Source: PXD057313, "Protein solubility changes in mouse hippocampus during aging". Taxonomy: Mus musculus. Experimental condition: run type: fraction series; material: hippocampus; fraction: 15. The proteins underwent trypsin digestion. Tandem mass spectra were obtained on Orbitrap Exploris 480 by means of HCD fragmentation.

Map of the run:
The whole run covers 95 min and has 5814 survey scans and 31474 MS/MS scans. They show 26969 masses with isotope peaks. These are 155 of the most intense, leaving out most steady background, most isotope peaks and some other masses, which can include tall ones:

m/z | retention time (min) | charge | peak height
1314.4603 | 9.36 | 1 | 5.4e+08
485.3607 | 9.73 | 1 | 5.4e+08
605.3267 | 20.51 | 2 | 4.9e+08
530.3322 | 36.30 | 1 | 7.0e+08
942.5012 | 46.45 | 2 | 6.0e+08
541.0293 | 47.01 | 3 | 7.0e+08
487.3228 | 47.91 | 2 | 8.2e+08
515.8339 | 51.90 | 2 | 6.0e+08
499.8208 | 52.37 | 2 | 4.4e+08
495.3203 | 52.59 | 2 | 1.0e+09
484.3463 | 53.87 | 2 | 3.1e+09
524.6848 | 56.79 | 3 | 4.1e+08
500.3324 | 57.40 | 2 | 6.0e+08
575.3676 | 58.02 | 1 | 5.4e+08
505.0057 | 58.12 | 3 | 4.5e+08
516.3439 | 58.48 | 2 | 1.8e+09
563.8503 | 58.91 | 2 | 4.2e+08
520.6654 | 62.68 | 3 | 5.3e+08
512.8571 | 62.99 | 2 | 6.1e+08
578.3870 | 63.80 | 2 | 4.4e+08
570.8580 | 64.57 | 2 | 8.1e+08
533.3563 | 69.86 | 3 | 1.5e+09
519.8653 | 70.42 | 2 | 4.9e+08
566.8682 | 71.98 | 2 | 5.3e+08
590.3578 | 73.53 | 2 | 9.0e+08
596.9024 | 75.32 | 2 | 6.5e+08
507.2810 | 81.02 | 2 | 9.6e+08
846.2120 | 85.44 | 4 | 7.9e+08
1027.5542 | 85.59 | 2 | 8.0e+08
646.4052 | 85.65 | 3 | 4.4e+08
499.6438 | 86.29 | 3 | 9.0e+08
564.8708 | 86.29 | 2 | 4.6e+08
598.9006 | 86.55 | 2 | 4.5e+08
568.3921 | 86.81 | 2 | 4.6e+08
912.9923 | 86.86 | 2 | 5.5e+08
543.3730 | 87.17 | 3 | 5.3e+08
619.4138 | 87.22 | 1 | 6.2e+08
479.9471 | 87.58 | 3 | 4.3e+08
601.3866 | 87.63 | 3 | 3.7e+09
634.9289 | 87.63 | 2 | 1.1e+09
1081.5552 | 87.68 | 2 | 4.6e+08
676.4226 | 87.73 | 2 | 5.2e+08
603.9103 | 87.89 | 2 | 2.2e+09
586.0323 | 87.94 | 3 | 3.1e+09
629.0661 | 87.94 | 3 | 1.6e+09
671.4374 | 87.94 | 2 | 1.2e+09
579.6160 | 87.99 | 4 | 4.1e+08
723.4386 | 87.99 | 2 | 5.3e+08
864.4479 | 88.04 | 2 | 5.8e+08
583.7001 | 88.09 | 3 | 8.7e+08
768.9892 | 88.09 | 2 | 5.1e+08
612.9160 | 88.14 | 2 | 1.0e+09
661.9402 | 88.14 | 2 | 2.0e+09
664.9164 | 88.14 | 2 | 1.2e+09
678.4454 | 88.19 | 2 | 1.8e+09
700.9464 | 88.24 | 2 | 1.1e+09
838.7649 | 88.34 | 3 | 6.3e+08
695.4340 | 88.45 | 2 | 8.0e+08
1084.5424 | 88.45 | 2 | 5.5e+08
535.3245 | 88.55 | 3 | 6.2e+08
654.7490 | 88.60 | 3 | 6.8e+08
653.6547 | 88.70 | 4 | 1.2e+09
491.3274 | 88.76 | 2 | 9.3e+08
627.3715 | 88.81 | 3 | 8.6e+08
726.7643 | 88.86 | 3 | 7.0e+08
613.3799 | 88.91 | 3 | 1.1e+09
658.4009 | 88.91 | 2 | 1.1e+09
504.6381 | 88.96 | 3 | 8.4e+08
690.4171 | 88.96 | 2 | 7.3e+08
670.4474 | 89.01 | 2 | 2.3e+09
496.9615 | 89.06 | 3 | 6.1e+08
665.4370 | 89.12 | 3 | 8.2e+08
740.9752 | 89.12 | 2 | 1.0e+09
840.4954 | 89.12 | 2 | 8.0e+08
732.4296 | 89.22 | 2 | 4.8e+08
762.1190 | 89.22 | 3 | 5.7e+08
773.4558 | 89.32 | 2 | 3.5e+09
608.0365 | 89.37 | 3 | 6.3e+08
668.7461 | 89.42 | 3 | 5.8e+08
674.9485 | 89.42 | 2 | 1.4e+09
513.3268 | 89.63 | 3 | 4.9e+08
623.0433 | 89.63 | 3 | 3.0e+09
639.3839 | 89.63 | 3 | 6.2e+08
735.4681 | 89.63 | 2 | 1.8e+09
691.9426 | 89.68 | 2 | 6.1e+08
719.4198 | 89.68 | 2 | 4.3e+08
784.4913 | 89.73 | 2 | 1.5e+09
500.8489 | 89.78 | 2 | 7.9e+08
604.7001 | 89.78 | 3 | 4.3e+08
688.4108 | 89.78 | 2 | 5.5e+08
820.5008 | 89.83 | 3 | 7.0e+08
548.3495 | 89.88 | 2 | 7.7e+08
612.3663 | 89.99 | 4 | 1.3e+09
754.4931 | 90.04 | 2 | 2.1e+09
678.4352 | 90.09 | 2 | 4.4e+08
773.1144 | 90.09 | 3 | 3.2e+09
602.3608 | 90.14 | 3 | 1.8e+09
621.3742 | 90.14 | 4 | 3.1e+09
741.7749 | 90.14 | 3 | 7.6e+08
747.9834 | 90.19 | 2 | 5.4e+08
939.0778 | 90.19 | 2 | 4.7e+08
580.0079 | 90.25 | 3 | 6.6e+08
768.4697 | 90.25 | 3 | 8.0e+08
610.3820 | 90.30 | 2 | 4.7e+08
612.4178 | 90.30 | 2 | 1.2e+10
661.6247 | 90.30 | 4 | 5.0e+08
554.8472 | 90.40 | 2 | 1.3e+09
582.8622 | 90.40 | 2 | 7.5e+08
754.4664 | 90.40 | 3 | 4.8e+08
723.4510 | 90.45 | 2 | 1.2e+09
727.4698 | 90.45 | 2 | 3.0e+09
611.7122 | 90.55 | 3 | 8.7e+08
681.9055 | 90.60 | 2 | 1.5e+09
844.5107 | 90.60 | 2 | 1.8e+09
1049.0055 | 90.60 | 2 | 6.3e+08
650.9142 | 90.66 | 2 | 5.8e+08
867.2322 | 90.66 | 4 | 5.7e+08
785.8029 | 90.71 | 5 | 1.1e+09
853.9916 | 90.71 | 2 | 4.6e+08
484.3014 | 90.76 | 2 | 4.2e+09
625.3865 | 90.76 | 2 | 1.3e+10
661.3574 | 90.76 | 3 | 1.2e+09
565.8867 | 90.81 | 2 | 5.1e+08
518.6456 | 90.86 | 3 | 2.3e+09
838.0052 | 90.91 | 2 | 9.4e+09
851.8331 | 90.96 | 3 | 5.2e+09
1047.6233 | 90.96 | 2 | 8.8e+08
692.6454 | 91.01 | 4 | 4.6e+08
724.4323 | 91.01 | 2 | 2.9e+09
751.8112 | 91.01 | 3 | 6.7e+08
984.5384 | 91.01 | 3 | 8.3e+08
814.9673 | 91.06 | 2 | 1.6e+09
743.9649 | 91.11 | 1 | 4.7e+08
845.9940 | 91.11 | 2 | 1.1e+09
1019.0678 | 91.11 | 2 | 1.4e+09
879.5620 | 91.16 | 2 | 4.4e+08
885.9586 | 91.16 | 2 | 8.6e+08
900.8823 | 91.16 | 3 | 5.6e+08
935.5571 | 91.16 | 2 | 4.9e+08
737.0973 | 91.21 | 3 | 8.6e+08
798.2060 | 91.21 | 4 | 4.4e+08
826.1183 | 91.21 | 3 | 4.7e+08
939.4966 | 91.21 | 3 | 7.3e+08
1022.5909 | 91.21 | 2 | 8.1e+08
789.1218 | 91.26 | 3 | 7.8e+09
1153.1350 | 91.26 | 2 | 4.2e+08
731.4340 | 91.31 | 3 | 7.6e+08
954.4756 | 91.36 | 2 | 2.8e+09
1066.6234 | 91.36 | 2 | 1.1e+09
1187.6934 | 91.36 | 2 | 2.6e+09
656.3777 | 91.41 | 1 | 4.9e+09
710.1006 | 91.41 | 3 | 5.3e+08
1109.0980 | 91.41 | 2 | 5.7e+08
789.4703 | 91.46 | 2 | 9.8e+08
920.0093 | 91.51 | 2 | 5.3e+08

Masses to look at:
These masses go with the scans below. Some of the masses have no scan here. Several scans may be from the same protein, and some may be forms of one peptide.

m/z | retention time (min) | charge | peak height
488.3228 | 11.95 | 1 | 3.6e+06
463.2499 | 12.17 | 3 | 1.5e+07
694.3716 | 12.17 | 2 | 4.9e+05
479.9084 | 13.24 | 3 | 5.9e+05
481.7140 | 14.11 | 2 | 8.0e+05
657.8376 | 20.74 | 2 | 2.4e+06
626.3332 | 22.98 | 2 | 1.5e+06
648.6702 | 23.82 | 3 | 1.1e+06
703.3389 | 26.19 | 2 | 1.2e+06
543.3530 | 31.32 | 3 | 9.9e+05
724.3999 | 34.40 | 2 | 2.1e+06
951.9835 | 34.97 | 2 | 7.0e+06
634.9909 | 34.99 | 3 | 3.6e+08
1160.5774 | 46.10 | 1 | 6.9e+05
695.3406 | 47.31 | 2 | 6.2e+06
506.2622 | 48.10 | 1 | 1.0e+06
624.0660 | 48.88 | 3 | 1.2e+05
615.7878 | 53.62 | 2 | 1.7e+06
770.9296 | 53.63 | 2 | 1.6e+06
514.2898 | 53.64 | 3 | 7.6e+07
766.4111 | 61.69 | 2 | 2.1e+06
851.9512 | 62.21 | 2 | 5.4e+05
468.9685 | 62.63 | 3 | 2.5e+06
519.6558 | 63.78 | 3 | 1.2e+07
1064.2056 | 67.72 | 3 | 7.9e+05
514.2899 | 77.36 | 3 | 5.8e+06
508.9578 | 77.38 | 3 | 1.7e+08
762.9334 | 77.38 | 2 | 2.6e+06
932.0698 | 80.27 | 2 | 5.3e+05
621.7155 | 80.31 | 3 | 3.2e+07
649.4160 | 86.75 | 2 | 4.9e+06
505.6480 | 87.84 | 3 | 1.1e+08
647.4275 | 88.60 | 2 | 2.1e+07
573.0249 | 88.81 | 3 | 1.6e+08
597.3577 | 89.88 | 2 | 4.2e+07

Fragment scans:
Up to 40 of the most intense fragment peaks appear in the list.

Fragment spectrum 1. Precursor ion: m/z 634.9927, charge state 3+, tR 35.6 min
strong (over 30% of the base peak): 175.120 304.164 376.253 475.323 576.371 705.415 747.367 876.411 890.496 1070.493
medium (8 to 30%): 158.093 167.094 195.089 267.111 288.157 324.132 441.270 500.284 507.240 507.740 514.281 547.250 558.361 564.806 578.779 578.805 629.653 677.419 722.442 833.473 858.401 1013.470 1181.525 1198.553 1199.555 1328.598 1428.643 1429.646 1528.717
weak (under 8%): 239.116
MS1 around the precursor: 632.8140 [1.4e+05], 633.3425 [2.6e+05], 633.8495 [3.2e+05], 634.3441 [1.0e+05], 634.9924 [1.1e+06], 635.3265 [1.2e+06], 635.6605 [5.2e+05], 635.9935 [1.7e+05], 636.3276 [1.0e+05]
Fragment ions:
  175.12 y1
  304.16 y2
  547.25 y4
  747.37 y6
  876.41 y7
  1013.47 y8
  507.24 y8(2+)
  1070.49 y9
  1198.55 y10
  1428.64 y12
  376.25 b1
  475.32 b2
  576.37 b3
  705.42 b4
  833.47 b5
  890.50 b6
  514.28 b7(2+)
  578.81 b8(2+)
  158.09 y1-NH3
  858.40 y7-H2O
  1181.53 y10-NH3
  558.36 b3-H2O
  677.42 a4
  167.09 int(GH-CO)
  195.09 int(GH)
  239.12 int(HE-CO)
  267.11 int(HE)
  324.13 int(GHE)
  507.74 y8(2+) 13C
  1199.56 y10 13C
  1429.65 y12 13C
Proposed peptide: (+304.21)-AVTEQGHELSNEER
Chance of being right: 0.99

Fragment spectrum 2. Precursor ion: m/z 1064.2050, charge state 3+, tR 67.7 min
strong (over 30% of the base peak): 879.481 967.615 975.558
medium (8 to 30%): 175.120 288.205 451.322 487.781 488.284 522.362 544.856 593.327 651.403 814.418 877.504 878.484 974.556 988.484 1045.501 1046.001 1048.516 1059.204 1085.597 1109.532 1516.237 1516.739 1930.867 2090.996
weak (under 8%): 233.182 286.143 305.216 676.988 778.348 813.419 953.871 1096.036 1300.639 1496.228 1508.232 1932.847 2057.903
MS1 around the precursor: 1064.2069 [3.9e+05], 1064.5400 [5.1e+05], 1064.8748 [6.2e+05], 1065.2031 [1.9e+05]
Fragment ions:
  451.32 y1
  522.36 y2
  651.40 y3
  877.50 y5
  974.56 y6
  487.78 y6(2+)
  593.33 b3
  1085.60 y7-NH3
  488.28 b2-H2O
  813.42 b12-NH3(2+)
  305.22 cleaved tag
Proposed peptide: (+304.21)-SNSPENRVPTQQSEDDQPPEEAK(+304.21)
Chance of being right: 0.90

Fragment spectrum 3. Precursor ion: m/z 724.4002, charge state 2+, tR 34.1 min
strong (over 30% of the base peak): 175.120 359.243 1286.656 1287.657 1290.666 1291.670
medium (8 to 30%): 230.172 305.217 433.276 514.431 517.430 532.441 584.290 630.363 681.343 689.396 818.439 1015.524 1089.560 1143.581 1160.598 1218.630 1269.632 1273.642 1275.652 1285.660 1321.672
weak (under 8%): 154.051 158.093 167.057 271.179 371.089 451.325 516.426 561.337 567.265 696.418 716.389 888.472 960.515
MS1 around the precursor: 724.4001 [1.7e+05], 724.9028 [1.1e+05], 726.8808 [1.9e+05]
Fragment ions:
  175.12 y1
  359.24 y3
  630.36 y6
  1015.52 y9
  433.28 b1
  561.34 b2
  689.40 b3
  818.44 b4
  960.52 b6
  1089.56 b7
  1160.60 b8
  158.09 y1-NH3
  271.18 y2-NH3
  305.22 cleaved tag
Proposed peptide: (+304.21)-QQQEAAEAIR
Chance of being right: 0.99

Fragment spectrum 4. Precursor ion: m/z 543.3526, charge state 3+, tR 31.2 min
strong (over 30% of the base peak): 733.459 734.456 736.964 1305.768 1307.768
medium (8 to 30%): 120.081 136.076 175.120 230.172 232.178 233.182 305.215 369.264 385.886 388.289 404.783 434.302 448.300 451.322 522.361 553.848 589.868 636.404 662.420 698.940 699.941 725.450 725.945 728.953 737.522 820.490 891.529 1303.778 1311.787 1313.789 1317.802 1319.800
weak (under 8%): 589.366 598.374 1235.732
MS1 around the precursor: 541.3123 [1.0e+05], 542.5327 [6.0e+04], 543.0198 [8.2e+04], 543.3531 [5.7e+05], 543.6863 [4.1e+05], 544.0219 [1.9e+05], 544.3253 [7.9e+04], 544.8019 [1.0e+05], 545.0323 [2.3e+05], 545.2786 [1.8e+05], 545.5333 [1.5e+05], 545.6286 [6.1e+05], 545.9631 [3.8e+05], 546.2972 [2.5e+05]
Fragment ions:
  451.32 y1
  522.36 y2
  636.40 y3
  733.46 y4
  820.49 y5
  891.53 y6
  737.52 b1
  369.26 b1(2+)
  404.78 b2(2+)
  448.30 b3(2+)
  553.85 b5(2+)
  589.37 b6(2+)
  305.22 cleaved tag
  589.87 b6(2+) 13C
Proposed peptide: (+304.21)-K(+304.21)ASPNAK(+304.21)
Chance of being right: 0.99

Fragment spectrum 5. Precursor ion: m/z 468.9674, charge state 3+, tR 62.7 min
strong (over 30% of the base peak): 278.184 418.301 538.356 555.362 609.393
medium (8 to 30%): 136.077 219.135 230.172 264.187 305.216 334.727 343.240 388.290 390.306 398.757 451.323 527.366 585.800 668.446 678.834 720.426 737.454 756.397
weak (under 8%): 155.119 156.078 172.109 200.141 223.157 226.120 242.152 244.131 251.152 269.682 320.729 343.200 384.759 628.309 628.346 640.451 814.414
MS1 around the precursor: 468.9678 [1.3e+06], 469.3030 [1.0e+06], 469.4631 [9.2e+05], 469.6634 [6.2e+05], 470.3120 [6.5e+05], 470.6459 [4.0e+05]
Fragment ions:
  451.32 y1
  538.36 y2
  269.68 y2(2+)
  609.39 y3
  737.45 y4
  418.30 b1
  555.36 b2
  278.18 b2(2+)
  668.45 b3
  334.73 b3(2+)
  398.76 b4(2+)
  720.43 y4-NH3
  390.31 a1
  527.37 a2
  640.45 a3
  223.16 int(HL-CO)
  242.15 int(LQ)
  251.15 int(HL)
  305.22 cleaved tag
Proposed peptide: (+304.21)-LHLQASK(+304.21)
Chance of being right: 0.99

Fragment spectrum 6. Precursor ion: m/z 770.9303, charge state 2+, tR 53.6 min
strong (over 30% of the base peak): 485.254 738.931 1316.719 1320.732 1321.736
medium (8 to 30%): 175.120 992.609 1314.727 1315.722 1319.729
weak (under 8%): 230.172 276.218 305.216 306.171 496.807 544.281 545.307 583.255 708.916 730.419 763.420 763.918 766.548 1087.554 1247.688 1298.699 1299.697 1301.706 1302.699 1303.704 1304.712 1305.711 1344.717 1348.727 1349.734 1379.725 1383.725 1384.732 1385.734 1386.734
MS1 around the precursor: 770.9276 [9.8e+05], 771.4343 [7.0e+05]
Fragment ions:
  175.12 y1
  485.25 y3
  545.31 y6(2+)
  583.26 y4-NH3
  1348.73 b6-H2O
  738.93 precursor-CH4SO(2+)
  305.22 cleaved tag
  1349.73 b6-H2O 13C
Proposed peptide: (+304.21)-M(+15.99)K(+304.21)GDYFR
Chance of being right: 0.90

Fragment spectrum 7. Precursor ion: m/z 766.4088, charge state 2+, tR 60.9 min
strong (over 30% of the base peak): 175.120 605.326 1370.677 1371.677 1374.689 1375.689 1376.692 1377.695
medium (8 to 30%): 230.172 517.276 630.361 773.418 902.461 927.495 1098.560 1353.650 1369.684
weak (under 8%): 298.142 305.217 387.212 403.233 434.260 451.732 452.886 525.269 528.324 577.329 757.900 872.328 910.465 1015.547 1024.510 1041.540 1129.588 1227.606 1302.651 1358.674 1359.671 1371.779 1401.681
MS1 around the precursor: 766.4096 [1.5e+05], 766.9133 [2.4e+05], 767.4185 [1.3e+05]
Fragment ions:
  175.12 y1
  403.23 y3
  517.28 y4
  630.36 y5
  927.50 y8
  1041.54 y9
  1098.56 y10
  434.26 b1
  605.33 b3
  773.42 b5
  902.46 b6
  1015.55 b7
  1129.59 b8
  910.47 y8-NH3
  1024.51 y9-NH3
  577.33 a3
  757.90 precursor-NH3(2+)
  298.14 int(PAE)
  525.27 int(PAEIN)
  305.22 cleaved tag
Proposed peptide: (+304.21)-EGNPAEINVER
Chance of being right: 0.99

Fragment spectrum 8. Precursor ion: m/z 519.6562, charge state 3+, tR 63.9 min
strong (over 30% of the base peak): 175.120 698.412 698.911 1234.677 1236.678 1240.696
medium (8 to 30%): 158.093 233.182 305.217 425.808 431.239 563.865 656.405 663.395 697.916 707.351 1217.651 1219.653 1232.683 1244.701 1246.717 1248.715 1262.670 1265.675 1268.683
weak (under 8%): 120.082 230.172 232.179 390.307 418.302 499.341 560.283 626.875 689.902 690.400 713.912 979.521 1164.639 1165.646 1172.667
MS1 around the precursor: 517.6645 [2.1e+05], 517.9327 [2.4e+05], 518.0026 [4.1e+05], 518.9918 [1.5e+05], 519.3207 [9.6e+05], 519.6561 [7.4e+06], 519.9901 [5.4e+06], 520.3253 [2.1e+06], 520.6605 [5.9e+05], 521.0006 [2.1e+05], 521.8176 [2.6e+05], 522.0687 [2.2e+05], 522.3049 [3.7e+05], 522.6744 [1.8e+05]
Fragment ions:
  175.12 y1
  431.24 y4
  560.28 y5
  707.35 y6
  418.30 b1
  425.81 b2(2+)
  499.34 b3(2+)
  563.87 b4(2+)
  656.41 b6(2+)
  158.09 y1-NH3
  390.31 a1
  120.08 imm(F)
  305.22 cleaved tag
Proposed peptide: (+304.21)-LK(+304.21)FEQGAR
Chance of being right: 0.99

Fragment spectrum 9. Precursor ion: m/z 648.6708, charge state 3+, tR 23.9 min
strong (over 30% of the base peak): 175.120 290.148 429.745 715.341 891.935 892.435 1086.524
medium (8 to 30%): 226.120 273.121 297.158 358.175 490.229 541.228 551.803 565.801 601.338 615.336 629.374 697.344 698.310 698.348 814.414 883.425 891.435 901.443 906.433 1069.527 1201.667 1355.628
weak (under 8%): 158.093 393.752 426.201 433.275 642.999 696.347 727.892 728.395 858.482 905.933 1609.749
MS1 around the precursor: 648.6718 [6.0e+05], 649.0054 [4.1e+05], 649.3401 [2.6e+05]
Fragment ions:
  175.12 y1
  290.15 y2
  490.23 y4
  715.34 y6
  358.18 y6(2+)
  814.41 y7
  901.44 y8
  1086.52 y10
  1355.63 y13
  433.28 b1
  858.48 b5
  429.75 b5(2+)
  565.80 b8(2+)
  615.34 b9(2+)
  727.89 b11(2+)
  158.09 y1-NH3
  273.12 y2-NH3
  698.31 y6-NH3
  883.43 y8-H2O
  629.37 b3-NH3
  643.00 precursor-NH3(3+)
  226.12 int(PQ)
  297.16 int(PQA)
  426.20 int(PQAE)
  541.23 int(PQAED)
  728.40 b11(2+) 13C
Proposed peptide: (+304.21)-QRGPDGQSVPQAEDR
Chance of being right: 0.99

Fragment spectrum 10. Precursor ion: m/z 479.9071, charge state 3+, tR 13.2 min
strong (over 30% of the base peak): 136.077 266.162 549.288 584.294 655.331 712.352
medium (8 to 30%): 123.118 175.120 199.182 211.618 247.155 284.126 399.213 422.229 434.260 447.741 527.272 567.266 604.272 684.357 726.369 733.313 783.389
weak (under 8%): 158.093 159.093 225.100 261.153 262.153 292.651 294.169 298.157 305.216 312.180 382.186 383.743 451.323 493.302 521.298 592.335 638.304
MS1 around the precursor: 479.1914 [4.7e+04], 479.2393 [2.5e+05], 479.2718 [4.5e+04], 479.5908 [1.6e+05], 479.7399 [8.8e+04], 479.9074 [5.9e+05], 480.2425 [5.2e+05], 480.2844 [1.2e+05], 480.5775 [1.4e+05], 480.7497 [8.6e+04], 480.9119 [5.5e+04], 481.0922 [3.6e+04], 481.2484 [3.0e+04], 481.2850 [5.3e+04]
Fragment ions:
  175.12 y1
  312.18 y2
  399.21 y3
  527.27 y4
  584.29 y5
  292.65 y5(2+)
  655.33 y6
  726.37 y7
  434.26 b1
  549.29 b2
  712.35 b3
  783.39 b4
  158.09 y1-NH3
  294.17 y2-H2O
  382.19 y3-NH3
  567.27 y5-NH3
  638.30 y6-NH3
  521.30 a2
  684.36 a3
  225.10 int(SH)
  136.08 imm(Y)
  305.22 cleaved tag
Proposed peptide: (+304.21)-EDYAAGQSHR
Chance of being right: 0.90

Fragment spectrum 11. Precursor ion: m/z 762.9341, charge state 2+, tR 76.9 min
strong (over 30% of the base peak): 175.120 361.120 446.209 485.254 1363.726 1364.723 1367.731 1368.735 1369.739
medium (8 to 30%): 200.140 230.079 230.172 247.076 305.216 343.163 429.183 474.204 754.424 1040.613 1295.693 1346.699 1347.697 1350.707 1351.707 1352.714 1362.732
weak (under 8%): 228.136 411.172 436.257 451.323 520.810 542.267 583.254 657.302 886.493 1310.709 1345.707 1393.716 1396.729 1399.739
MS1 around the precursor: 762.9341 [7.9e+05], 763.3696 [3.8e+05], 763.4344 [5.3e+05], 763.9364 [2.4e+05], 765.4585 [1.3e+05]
Fragment ions:
  175.12 y1
  485.25 y3
  657.30 y5
  436.26 b1
  1040.61 b4
  520.81 b4(2+)
  583.25 y4-NH3
  754.42 precursor-NH3(2+)
  305.22 cleaved tag
Proposed peptide: (+304.21)-MK(+304.21)GDYFR
Chance of being right: 0.95

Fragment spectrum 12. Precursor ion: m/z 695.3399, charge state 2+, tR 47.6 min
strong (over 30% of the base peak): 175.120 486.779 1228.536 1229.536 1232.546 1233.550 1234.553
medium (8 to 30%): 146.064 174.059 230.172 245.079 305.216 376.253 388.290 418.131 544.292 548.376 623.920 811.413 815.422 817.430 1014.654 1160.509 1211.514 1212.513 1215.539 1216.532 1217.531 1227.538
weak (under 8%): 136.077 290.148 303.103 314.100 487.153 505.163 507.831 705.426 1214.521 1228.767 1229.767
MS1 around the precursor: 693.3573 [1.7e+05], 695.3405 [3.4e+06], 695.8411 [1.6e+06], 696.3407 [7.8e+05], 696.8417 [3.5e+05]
Fragment ions:
  175.12 y1
  290.15 y2
  486.78 y5(2+)
  544.29 y6(2+)
  174.06 b1
  303.10 b2
  418.13 b3
  505.16 b4
  705.43 y3-NH3
  487.15 b4-H2O
  146.06 a1
  136.08 imm(Y)
  305.22 cleaved tag
Proposed peptide: (+42.01)-MEDSYK(+304.21)DR
Chance of being right: 0.99

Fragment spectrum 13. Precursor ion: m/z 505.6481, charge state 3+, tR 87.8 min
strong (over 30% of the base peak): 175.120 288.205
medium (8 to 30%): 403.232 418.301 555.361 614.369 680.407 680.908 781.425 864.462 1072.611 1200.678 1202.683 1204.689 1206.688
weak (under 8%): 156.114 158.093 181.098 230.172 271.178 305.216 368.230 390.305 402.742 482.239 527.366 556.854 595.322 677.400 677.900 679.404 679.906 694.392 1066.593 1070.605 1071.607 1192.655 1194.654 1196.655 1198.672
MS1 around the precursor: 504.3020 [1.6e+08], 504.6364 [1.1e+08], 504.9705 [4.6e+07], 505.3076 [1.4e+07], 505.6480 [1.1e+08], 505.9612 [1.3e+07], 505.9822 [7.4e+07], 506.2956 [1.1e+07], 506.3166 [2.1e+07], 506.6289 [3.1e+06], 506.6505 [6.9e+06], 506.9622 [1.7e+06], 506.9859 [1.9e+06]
Fragment ions:
  175.12 y1
  288.21 y2
  403.23 y3
  418.30 b1
  556.85 b4(2+)
  614.37 b5(2+)
  158.09 y1-NH3
  271.18 y2-NH3
  390.31 a1
  305.22 cleaved tag
Proposed peptide: (+304.21)-LFK(+304.21)DDIR
Chance of being right: 0.95

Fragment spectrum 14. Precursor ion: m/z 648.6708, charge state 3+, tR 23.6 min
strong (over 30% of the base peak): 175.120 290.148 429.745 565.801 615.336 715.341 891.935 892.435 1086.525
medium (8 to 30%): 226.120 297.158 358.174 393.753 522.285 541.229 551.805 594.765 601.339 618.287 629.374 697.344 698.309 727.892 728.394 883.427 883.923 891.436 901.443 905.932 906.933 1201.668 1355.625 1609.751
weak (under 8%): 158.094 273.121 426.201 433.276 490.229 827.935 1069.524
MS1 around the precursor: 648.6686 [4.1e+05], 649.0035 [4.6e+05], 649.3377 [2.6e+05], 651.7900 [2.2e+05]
The same precursor as scan 9 and at about the same time. Shared peaks include that scan's y1, y2, y4, y6, y6(2+), y8, y10 and y13.
Fragment ions:
  175.12 y1
  290.15 y2
  490.23 y4
  618.29 y5
  715.34 y6
  358.17 y6(2+)
  901.44 y8
  1086.53 y10
  1355.63 y13
  433.28 b1
  429.75 b5(2+)
  522.29 b7(2+)
  565.80 b8(2+)
  615.34 b9(2+)
  727.89 b11(2+)
  827.94 b13(2+)
  158.09 y1-NH3
  273.12 y2-NH3
  698.31 y6-NH3
  883.43 y8-H2O
  629.37 b3-NH3
  226.12 int(PQ)
  297.16 int(PQA)
  426.20 int(PQAE)
  541.23 int(PQAED)
  728.39 b11(2+) 13C
Proposed peptide: (+304.21)-QRGPDGQSVPQAEDR
Chance of being right: 0.99

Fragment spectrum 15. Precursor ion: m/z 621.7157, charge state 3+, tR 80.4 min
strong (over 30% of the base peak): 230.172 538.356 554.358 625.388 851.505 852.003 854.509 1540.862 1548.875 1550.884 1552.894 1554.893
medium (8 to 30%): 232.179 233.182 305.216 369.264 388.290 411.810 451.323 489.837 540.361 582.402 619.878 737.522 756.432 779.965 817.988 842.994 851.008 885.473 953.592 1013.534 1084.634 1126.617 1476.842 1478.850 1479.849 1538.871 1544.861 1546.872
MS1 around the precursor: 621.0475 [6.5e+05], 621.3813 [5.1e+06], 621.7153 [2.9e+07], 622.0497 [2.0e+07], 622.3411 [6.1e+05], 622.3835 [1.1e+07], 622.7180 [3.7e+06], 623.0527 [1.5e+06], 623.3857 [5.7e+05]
Fragment ions:
  451.32 y1
  538.36 y2
  625.39 y3
  756.43 y4
  885.47 y5
  1013.53 y6
  1126.62 y7
  737.52 b1
  369.26 b1(2+)
  489.84 b3(2+)
  554.36 b4(2+)
  619.88 b5(2+)
  305.22 cleaved tag
Proposed peptide: (+304.21)-K(+304.21)LQEMSSK(+304.21)
Chance of being right: 0.99

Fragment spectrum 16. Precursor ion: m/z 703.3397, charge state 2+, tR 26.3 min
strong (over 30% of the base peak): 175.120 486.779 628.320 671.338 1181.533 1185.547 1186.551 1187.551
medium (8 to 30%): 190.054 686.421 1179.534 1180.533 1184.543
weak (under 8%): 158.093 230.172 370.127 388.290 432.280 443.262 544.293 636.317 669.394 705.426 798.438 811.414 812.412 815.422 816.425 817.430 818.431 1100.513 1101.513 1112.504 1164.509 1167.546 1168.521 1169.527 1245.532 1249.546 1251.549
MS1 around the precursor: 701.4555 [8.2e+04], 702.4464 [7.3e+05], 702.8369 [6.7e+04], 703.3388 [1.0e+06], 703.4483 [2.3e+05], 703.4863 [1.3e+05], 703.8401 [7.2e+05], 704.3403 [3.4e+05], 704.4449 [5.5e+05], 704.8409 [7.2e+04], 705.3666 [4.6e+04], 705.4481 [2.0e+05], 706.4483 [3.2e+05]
Relative to scan 12, this peptide measures about 16.00 Da heavier. The peaks in common include scan 12's y1, y5(2+) and y6(2+). Shifted by that mass: that scan's b1 to 190.05.
Fragment ions:
  175.12 y1
  443.26 y4(2+)
  486.78 y5(2+)
  544.29 y6(2+)
  190.05 b1
  158.09 y1-NH3
  705.43 y3-NH3
  370.13 b3-CH4SO
  671.34 precursor-CH4SO(2+)
Proposed peptide: (+42.01)-M(+15.99)EDSYK(+304.21)DR
Chance of being right: 0.99

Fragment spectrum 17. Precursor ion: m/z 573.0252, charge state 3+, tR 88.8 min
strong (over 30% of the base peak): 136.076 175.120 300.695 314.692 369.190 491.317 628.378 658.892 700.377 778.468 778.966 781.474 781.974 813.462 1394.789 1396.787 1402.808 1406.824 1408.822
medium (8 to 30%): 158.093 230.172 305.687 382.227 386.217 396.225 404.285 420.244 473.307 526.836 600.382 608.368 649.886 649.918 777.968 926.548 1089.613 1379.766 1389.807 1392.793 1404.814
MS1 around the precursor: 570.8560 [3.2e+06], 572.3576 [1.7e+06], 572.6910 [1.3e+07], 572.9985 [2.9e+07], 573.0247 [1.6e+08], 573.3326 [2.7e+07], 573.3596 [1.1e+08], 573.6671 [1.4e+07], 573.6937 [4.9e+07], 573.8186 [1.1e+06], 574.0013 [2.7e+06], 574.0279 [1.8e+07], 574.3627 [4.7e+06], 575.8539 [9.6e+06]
Fragment ions:
  175.12 y1
  420.24 b1
  526.84 b4(2+)
  608.37 b5(2+)
  658.89 b6(2+)
  158.09 y1-NH3
  649.89 b6-H2O(2+)
  136.08 imm(Y)
Proposed peptide: (+304.21)-DK(+304.21)VTYTLLR
Chance of being right: 0.99

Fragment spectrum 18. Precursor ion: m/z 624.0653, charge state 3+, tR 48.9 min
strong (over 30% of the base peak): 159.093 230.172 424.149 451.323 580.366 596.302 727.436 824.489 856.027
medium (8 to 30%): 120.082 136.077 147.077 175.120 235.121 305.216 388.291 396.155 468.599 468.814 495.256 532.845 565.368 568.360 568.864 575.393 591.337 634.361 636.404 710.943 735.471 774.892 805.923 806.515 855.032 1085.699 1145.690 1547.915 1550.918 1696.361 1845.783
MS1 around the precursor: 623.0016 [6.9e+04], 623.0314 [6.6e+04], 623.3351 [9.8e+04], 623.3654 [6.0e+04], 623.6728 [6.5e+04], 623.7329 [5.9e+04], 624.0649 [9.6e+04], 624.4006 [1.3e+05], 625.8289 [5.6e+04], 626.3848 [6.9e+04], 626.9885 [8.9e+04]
Fragment ions:
  451.32 y1
  565.37 y2
  636.40 y3
  735.47 y4
  806.52 y5
  468.81 b3(2+)
  532.85 b4(2+)
  568.36 b5(2+)
  305.22 cleaved tag
  568.86 b5(2+) 13C
Proposed peptide: (+304.21)-K(+304.21)AQQAVANK(+304.21)
Chance of being right: 0.99

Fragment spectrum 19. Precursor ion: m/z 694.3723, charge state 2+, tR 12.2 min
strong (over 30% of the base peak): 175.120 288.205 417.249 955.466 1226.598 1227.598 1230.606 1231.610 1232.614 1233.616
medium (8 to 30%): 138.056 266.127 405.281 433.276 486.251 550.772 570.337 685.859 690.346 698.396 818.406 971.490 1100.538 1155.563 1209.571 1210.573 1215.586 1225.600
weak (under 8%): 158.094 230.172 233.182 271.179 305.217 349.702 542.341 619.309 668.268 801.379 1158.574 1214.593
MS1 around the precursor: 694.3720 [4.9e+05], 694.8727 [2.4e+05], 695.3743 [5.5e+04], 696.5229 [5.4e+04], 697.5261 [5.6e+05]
Fragment ions:
  175.12 y1
  288.21 y2
  417.25 y3
  619.31 y5
  690.35 y6
  818.41 y7
  955.47 y8
  433.28 b1
  570.34 b2
  698.40 b3
  971.49 b6
  486.25 b6(2+)
  1100.54 b7
  550.77 b7(2+)
  158.09 y1-NH3
  271.18 y2-NH3
  801.38 y7-NH3
  405.28 a1
  542.34 a2
  685.86 precursor-NH3(2+)
  266.13 int(HQ)
  305.22 cleaved tag
Proposed peptide: (+304.21)-QHQASDEIR
Chance of being right: 0.99

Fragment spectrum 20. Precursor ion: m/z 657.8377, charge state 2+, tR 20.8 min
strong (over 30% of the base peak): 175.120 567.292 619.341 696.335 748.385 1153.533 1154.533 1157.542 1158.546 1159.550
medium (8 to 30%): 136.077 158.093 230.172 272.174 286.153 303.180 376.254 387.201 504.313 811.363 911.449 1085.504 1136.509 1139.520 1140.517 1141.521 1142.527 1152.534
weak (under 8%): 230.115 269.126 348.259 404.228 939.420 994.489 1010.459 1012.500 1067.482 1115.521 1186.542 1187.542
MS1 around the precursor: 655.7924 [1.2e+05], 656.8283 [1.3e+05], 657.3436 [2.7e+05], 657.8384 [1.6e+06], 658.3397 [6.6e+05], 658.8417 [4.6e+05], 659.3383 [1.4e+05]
Fragment ions:
  175.12 y1
  303.18 y2
  404.23 y3
  567.29 y4
  696.34 y5
  811.36 y6
  939.42 y7
  376.25 b1
  504.31 b2
  619.34 b3
  748.39 b4
  911.45 b5
  1012.50 b6
  158.09 y1-NH3
  286.15 y2-NH3
  387.20 y3-NH3
  994.49 b6-H2O
  348.26 a1
  230.12 int(TQ)
  136.08 imm(Y)
Proposed peptide: (+304.21)-AQDEYTQR
Chance of being right: 0.99

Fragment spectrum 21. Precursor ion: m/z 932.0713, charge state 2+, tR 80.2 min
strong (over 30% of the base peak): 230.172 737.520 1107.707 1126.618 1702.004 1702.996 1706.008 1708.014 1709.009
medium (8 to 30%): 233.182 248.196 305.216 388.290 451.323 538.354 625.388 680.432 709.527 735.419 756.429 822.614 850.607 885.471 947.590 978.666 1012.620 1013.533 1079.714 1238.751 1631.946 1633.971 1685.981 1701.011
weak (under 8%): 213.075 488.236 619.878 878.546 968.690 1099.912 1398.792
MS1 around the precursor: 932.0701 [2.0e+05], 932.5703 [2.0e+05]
Same neutral mass as scan 15, in a different charge state and at about the same time. Shared peaks include that scan's b5(2+), y1, y2, y3, y4, y5, y6 and y7.
Fragment ions:
  451.32 y1
  538.35 y2
  625.39 y3
  756.43 y4
  885.47 y5
  1013.53 y6
  1126.62 y7
  737.52 b1
  850.61 b2
  978.67 b3
  1107.71 b4
  1238.75 b5
  619.88 b5(2+)
  709.53 a1
  822.61 a2
  1079.71 a4
  305.22 cleaved tag
Proposed peptide: (+304.21)-K(+304.21)LQEMSSK(+304.21)
Chance of being right: 0.99

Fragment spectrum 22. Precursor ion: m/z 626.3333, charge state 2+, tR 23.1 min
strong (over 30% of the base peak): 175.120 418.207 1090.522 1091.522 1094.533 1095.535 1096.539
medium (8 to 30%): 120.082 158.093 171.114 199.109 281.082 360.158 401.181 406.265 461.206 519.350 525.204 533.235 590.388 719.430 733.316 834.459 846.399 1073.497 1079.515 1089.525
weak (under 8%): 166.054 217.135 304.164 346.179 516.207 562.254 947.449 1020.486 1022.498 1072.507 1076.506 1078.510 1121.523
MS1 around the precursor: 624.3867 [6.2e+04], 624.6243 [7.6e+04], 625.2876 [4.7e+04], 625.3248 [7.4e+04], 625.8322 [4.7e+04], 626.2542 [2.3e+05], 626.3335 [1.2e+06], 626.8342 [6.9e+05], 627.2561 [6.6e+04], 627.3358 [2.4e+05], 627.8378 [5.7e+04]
Fragment ions:
  175.12 y1
  304.16 y2
  418.21 y3
  533.24 y4
  733.32 y6
  846.40 y7
  406.27 b1
  519.35 b2
  590.39 b3
  719.43 b4
  834.46 b5
  158.09 y1-NH3
  401.18 y3-NH3
  516.21 y4-NH3
Proposed peptide: (+304.21)-TIAEDNER
Chance of being right: 0.99

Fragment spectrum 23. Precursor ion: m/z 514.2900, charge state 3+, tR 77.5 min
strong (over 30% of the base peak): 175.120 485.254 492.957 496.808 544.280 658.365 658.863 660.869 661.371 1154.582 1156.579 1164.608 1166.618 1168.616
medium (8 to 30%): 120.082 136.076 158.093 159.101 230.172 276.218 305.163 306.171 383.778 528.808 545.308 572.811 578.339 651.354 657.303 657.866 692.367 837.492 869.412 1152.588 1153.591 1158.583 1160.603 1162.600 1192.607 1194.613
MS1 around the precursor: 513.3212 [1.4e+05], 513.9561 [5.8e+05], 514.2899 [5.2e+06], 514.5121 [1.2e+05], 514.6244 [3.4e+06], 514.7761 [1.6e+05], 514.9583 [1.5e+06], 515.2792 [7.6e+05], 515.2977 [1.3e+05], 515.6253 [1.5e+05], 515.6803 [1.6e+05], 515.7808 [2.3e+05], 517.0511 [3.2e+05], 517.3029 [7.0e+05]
Same neutral mass as scan 6, at another charge, but 24 min later. Recurring here: that scan's y1, y3 and y6(2+).
Fragment ions:
  175.12 y1
  485.25 y3
  657.30 y5
  545.31 y6(2+)
  528.81 b4(2+)
  158.09 y1-NH3
  305.16 y2-NH3
  492.96 precursor-CH4SO(3+)
  120.08 imm(F)
  136.08 imm(Y)
Proposed peptide: (+304.21)-M(+15.99)K(+304.21)GDYFR
Chance of being right: 0.98

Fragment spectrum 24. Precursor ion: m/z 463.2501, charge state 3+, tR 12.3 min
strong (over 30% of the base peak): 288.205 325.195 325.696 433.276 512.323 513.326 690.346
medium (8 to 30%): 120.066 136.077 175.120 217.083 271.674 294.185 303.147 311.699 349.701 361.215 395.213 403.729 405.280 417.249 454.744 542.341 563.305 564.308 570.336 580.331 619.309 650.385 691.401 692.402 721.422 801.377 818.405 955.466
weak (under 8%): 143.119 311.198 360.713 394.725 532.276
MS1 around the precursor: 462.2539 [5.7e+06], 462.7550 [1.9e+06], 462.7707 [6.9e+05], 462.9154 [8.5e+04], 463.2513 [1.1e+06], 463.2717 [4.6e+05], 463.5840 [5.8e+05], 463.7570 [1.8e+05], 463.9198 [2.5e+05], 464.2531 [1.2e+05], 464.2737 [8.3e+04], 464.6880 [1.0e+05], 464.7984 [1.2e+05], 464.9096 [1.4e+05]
Same neutral mass as scan 19, in a different charge state and at about the same time. Recurring here: that scan's b2, y1, y2, y3, y5, y6, y7 and y8.
Fragment ions:
  175.12 y1
  288.21 y2
  417.25 y3
  532.28 y4
  619.31 y5
  690.35 y6
  818.41 y7
  955.47 y8
  433.28 b1
  570.34 b2
  349.70 b3(2+)
  801.38 y7-NH3
  405.28 a1
  542.34 a2
Proposed peptide: (+304.21)-QHQASDEIR
Chance of being right: 0.99

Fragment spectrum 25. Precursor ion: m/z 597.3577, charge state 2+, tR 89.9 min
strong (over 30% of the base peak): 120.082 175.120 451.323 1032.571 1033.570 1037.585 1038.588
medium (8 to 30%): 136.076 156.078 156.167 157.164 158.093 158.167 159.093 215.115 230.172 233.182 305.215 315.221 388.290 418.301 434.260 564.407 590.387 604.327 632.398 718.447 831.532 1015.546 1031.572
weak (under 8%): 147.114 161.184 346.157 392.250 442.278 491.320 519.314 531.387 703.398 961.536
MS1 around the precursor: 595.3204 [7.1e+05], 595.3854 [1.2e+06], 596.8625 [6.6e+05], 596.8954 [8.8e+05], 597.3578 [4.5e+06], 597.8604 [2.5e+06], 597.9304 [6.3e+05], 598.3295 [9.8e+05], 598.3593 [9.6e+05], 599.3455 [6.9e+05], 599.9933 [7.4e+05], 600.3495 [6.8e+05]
Fragment ions:
  175.12 y1
  604.33 y6
  703.40 y7
  392.25 b1
  491.32 b2
  590.39 b3
  718.45 b5
  831.53 b6
  158.09 y1-NH3
  215.12 y2-NH3
  346.16 y3-NH3
  305.22 cleaved tag
Proposed peptide: (+304.21)-SVVAGLMGR
Chance of being right: 0.99

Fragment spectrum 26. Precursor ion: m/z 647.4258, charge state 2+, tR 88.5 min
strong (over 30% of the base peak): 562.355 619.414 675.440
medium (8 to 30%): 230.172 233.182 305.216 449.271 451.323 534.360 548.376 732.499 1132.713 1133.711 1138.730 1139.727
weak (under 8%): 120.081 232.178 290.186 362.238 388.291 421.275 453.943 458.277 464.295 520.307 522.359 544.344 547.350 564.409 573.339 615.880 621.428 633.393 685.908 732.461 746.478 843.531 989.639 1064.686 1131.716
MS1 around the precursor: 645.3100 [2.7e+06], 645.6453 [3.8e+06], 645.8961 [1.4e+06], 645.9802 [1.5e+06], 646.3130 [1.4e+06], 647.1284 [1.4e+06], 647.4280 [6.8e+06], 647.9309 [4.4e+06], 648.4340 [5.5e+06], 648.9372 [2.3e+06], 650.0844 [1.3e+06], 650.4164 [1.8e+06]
Fragment ions:
  451.32 y1
  522.36 y2
  619.41 y3
  732.50 y4
  362.24 b1
  449.27 b2
  562.36 b3
  675.44 b4
  843.53 b6
  544.34 b3-H2O
  421.28 a2
  534.36 a3
  305.22 cleaved tag
Proposed peptide: (+304.21)-GSLLPAK(+304.21)
Chance of being right: 0.90
Competing matches: (+304.21)-GSILPAK(+304.21), probability 0.05

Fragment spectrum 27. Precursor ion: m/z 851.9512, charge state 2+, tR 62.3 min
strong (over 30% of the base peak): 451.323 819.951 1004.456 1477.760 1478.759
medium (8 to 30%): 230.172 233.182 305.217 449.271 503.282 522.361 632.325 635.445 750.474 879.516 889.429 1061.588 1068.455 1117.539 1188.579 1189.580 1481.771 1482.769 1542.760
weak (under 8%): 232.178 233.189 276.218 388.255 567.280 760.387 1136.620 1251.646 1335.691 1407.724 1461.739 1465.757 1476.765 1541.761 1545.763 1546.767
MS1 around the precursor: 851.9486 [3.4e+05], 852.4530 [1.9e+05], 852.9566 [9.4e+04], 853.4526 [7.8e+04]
Fragment ions:
  451.32 y1
  522.36 y2
  635.45 y3
  750.47 y4
  879.52 y5
  1136.62 y7
  1251.65 y8
  567.28 b2
  1068.46 b6
  503.28 b2-CH4SO
  632.33 b3-CH4SO
  760.39 b4-CH4SO
  889.43 b5-CH4SO
  1004.46 b6-CH4SO
  1117.54 b7-CH4SO
  1188.58 b8-CH4SO
  819.95 precursor-CH4SO(2+)
  305.22 cleaved tag
  1189.58 b8-CH4SO 13C
Proposed peptide: (+304.21)-M(+15.99)DEQEDLAK(+304.21)
Chance of being right: 0.99

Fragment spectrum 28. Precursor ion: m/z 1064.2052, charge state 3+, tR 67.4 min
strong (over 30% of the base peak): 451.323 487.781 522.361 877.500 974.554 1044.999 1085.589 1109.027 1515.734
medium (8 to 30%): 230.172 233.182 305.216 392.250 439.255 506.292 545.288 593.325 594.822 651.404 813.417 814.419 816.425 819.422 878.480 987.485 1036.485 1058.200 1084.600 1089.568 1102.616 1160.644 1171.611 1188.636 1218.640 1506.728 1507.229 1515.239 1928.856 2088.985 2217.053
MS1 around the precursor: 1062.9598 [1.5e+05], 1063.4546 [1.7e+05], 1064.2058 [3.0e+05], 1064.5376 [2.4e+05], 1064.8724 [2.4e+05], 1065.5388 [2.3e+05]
The same precursor as scan 2 and at about the same time. Shared peaks include scan 2's b3, y1, y2, y3, y5, y6 and y6(2+).
Fragment ions:
  451.32 y1
  522.36 y2
  651.40 y3
  877.50 y5
  439.26 y5(2+)
  974.55 y6
  487.78 y6(2+)
  1102.62 y7
  392.25 b1
  506.29 b2
  593.33 b3
  819.42 b5
  1089.57 b7
  545.29 b7(2+)
  1188.64 b8
  594.82 b8(2+)
  987.49 b15(2+)
  2088.99 b16
  1045.00 b16(2+)
  2217.05 b17
  1109.03 b17(2+)
  1084.60 y7-H2O
  1085.59 y7-NH3
  1171.61 b8-NH3
  813.42 b12-NH3(2+)
  1036.49 b16-NH3(2+)
  1160.64 a8
  1058.20 precursor-H2O(3+)
  305.22 cleaved tag
Proposed peptide: (+304.21)-SNSPENRVPTQQSEDDQPPEEAK(+304.21)
Chance of being right: 0.99

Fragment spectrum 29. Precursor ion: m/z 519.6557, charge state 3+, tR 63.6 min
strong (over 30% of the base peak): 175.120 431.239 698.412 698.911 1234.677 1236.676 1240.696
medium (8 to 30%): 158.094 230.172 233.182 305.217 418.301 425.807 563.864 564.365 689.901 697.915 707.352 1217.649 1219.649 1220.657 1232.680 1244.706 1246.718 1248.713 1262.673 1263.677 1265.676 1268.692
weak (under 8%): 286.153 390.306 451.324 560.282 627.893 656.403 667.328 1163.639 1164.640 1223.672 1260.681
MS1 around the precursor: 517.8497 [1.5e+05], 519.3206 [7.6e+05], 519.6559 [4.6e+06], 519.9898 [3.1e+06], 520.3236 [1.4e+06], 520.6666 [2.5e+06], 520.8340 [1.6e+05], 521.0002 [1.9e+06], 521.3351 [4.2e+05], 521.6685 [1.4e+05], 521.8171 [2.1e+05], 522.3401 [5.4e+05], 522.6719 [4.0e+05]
Same precursor as scan 8 and at about the same time. Recurring here: that scan's b1, b2(2+), b4(2+), b6(2+), y1, y4, y5 and y6.
Fragment ions:
  175.12 y1
  431.24 y4
  560.28 y5
  707.35 y6
  418.30 b1
  425.81 b2(2+)
  563.86 b4(2+)
  627.89 b5(2+)
  656.40 b6(2+)
  158.09 y1-NH3
  286.15 y3-NH3
  390.31 a1
  305.22 cleaved tag
  564.37 b4(2+) 13C
Proposed peptide: (+304.21)-LK(+304.21)FEQGAR
Chance of being right: 0.99

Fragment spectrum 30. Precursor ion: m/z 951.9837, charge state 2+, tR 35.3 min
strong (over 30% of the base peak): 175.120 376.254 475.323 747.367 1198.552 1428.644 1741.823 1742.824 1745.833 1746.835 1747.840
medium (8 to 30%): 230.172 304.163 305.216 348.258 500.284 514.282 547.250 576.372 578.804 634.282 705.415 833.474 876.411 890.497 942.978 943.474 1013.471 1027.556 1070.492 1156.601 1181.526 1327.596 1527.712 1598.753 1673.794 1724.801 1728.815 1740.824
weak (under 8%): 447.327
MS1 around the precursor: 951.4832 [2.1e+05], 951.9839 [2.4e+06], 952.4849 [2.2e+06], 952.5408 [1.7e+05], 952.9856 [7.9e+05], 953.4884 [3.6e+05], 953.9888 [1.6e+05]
The same neutral mass as scan 1, at another charge and at about the same time. The peaks in common include scan 1's y2, y4, y6, y7, y8, y9, y10 and y12.
Fragment ions:
  175.12 y1
  304.16 y2
  547.25 y4
  634.28 y5
  747.37 y6
  876.41 y7
  1013.47 y8
  1070.49 y9
  1198.55 y10
  1327.60 y11
  1428.64 y12
  1527.71 y13
  376.25 b1
  475.32 b2
  576.37 b3
  705.42 b4
  833.47 b5
  890.50 b6
  1027.56 b7
  514.28 b7(2+)
  1156.60 b8
  578.80 b8(2+)
  1181.53 y10-NH3
  348.26 a1
  447.33 a2
  942.98 precursor-H2O(2+)
  943.47 precursor-NH3(2+)
  305.22 cleaved tag
Proposed peptide: (+304.21)-AVTEQGHELSNEER
Chance of being right: 0.99

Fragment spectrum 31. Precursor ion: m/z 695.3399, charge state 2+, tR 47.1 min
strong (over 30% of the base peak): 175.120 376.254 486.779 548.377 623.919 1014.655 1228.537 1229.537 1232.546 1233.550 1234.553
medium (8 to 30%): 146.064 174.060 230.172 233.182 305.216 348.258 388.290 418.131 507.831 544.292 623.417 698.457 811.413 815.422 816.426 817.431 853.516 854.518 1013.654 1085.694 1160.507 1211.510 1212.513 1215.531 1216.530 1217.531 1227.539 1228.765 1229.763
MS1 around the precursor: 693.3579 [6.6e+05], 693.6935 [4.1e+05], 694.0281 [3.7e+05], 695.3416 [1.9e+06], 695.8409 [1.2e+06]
The same precursor as scan 12. Shared peaks include that scan's b1, b3, y1, y5(2+) and y6(2+).
Fragment ions:
  175.12 y1
  486.78 y5(2+)
  544.29 y6(2+)
  174.06 b1
  418.13 b3
  146.06 a1
  305.22 cleaved tag
Proposed peptide: (+42.01)-MEDSYK(+304.21)DR
Chance of being right: 0.99

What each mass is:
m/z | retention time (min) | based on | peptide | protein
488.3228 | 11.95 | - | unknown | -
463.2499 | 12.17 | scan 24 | (+304.21)-QHQASDEIR | Sptb
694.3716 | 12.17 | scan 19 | (+304.21)-QHQASDEIR | Sptb
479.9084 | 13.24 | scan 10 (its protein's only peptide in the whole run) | (+304.21)-EDYAAGQSHR | Rbbp6 (rests on one peptide)
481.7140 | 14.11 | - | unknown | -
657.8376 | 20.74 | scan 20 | (+304.21)-AQDEYTQR | Sv2c
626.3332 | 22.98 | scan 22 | (+304.21)-TIAEDNER | Dst
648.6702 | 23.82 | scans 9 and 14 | (+304.21)-QRGPDGQSVPQAEDR | Ank3
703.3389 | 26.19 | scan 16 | (+42.01)-M(+15.99)EDSYK(+304.21)DR | Sv2c
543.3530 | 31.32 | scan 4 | (+304.21)-K(+304.21)ASPNAK(+304.21) | Ank3
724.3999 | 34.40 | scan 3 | (+304.21)-QQQEAAEAIR | Dst
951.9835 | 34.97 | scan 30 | (+304.21)-AVTEQGHELSNEER | Ywhab
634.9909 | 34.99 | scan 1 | (+304.21)-AVTEQGHELSNEER | Ywhab
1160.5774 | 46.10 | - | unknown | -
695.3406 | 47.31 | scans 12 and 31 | (+42.01)-MEDSYK(+304.21)DR | Sv2c
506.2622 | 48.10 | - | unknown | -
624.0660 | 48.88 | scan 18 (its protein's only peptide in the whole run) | (+304.21)-K(+304.21)AQQAVANK(+304.21) | Stau2 (rests on one peptide)
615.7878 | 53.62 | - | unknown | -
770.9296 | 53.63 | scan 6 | (+304.21)-M(+15.99)K(+304.21)GDYFR | Ywhab (or a close relative)
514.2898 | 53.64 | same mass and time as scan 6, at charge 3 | (+304.21)-M(+15.99)K(+304.21)GDYFR | Ywhab (or a close relative)
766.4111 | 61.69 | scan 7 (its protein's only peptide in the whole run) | (+304.21)-EGNPAEINVER | Srrt (rests on one peptide)
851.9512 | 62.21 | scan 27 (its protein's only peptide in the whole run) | (+304.21)-M(+15.99)DEQEDLAK(+304.21) | Daam2 (rests on one peptide)
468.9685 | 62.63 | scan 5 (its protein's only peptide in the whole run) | (+304.21)-LHLQASK(+304.21) | Trak2 (rests on one peptide)
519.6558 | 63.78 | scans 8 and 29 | (+304.21)-LK(+304.21)FEQGAR | Ank3
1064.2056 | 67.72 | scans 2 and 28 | (+304.21)-SNSPENRVPTQQSEDDQPPEEAK(+304.21) | Ank3
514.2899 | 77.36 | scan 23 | (+304.21)-M(+15.99)K(+304.21)GDYFR | Ywhab (or a close relative)
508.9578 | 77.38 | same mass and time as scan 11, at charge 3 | (+304.21)-MK(+304.21)GDYFR | Ywhab (or a close relative)
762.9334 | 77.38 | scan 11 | (+304.21)-MK(+304.21)GDYFR | Ywhab (or a close relative)
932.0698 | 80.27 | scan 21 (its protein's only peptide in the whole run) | (+304.21)-K(+304.21)LQEMSSK(+304.21) | Fasn (rests on one peptide)
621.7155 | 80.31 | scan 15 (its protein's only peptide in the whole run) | (+304.21)-K(+304.21)LQEMSSK(+304.21) | Fasn (rests on one peptide)
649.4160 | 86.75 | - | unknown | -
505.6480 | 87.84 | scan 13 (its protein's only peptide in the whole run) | (+304.21)-LFK(+304.21)DDIR | Uba2 (rests on one peptide)
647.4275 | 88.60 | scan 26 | (+304.21)-GSLLPAK(+304.21) | Dst (or a close relative)
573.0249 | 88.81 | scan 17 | (+304.21)-DK(+304.21)VTYTLLR | Slc4a4
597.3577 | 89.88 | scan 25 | (+304.21)-SVVAGLMGR | Dst

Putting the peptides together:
- Scans 1, 6, 11, 23 and 30: 2 peptides of 14-3-3 protein beta/alpha (Ywhab, Q9CQV8). These scans cover residues 30-43 and 123-129 of its 246 residues. 1 of the peptides could also come from a close relative.
- Scans 2, 4, 8, 9, 14, 28 and 29: 4 peptides of 480-kDa ankyrinG (Ank3, W6PPR4). These scans cover residues 390-396, 2640-2654, 2660-2682 and 2711-2718 of its 4332 residues.
- Scans 3, 22, 25 and 26: 4 peptides of Dystonin (Dst, Q91ZU6). These scans cover residues 861-869, 4049-4055, 5623-5630 and 6018-6027 of its 7393 residues. 1 of the peptides could also come from a close relative.
- Scans 12, 16, 20 and 31: 2 peptides of Synaptic vesicle glycoprotein 2C (Sv2c, Q69ZS6). These scans cover residues 1-8 and 37-44 of its 727 residues.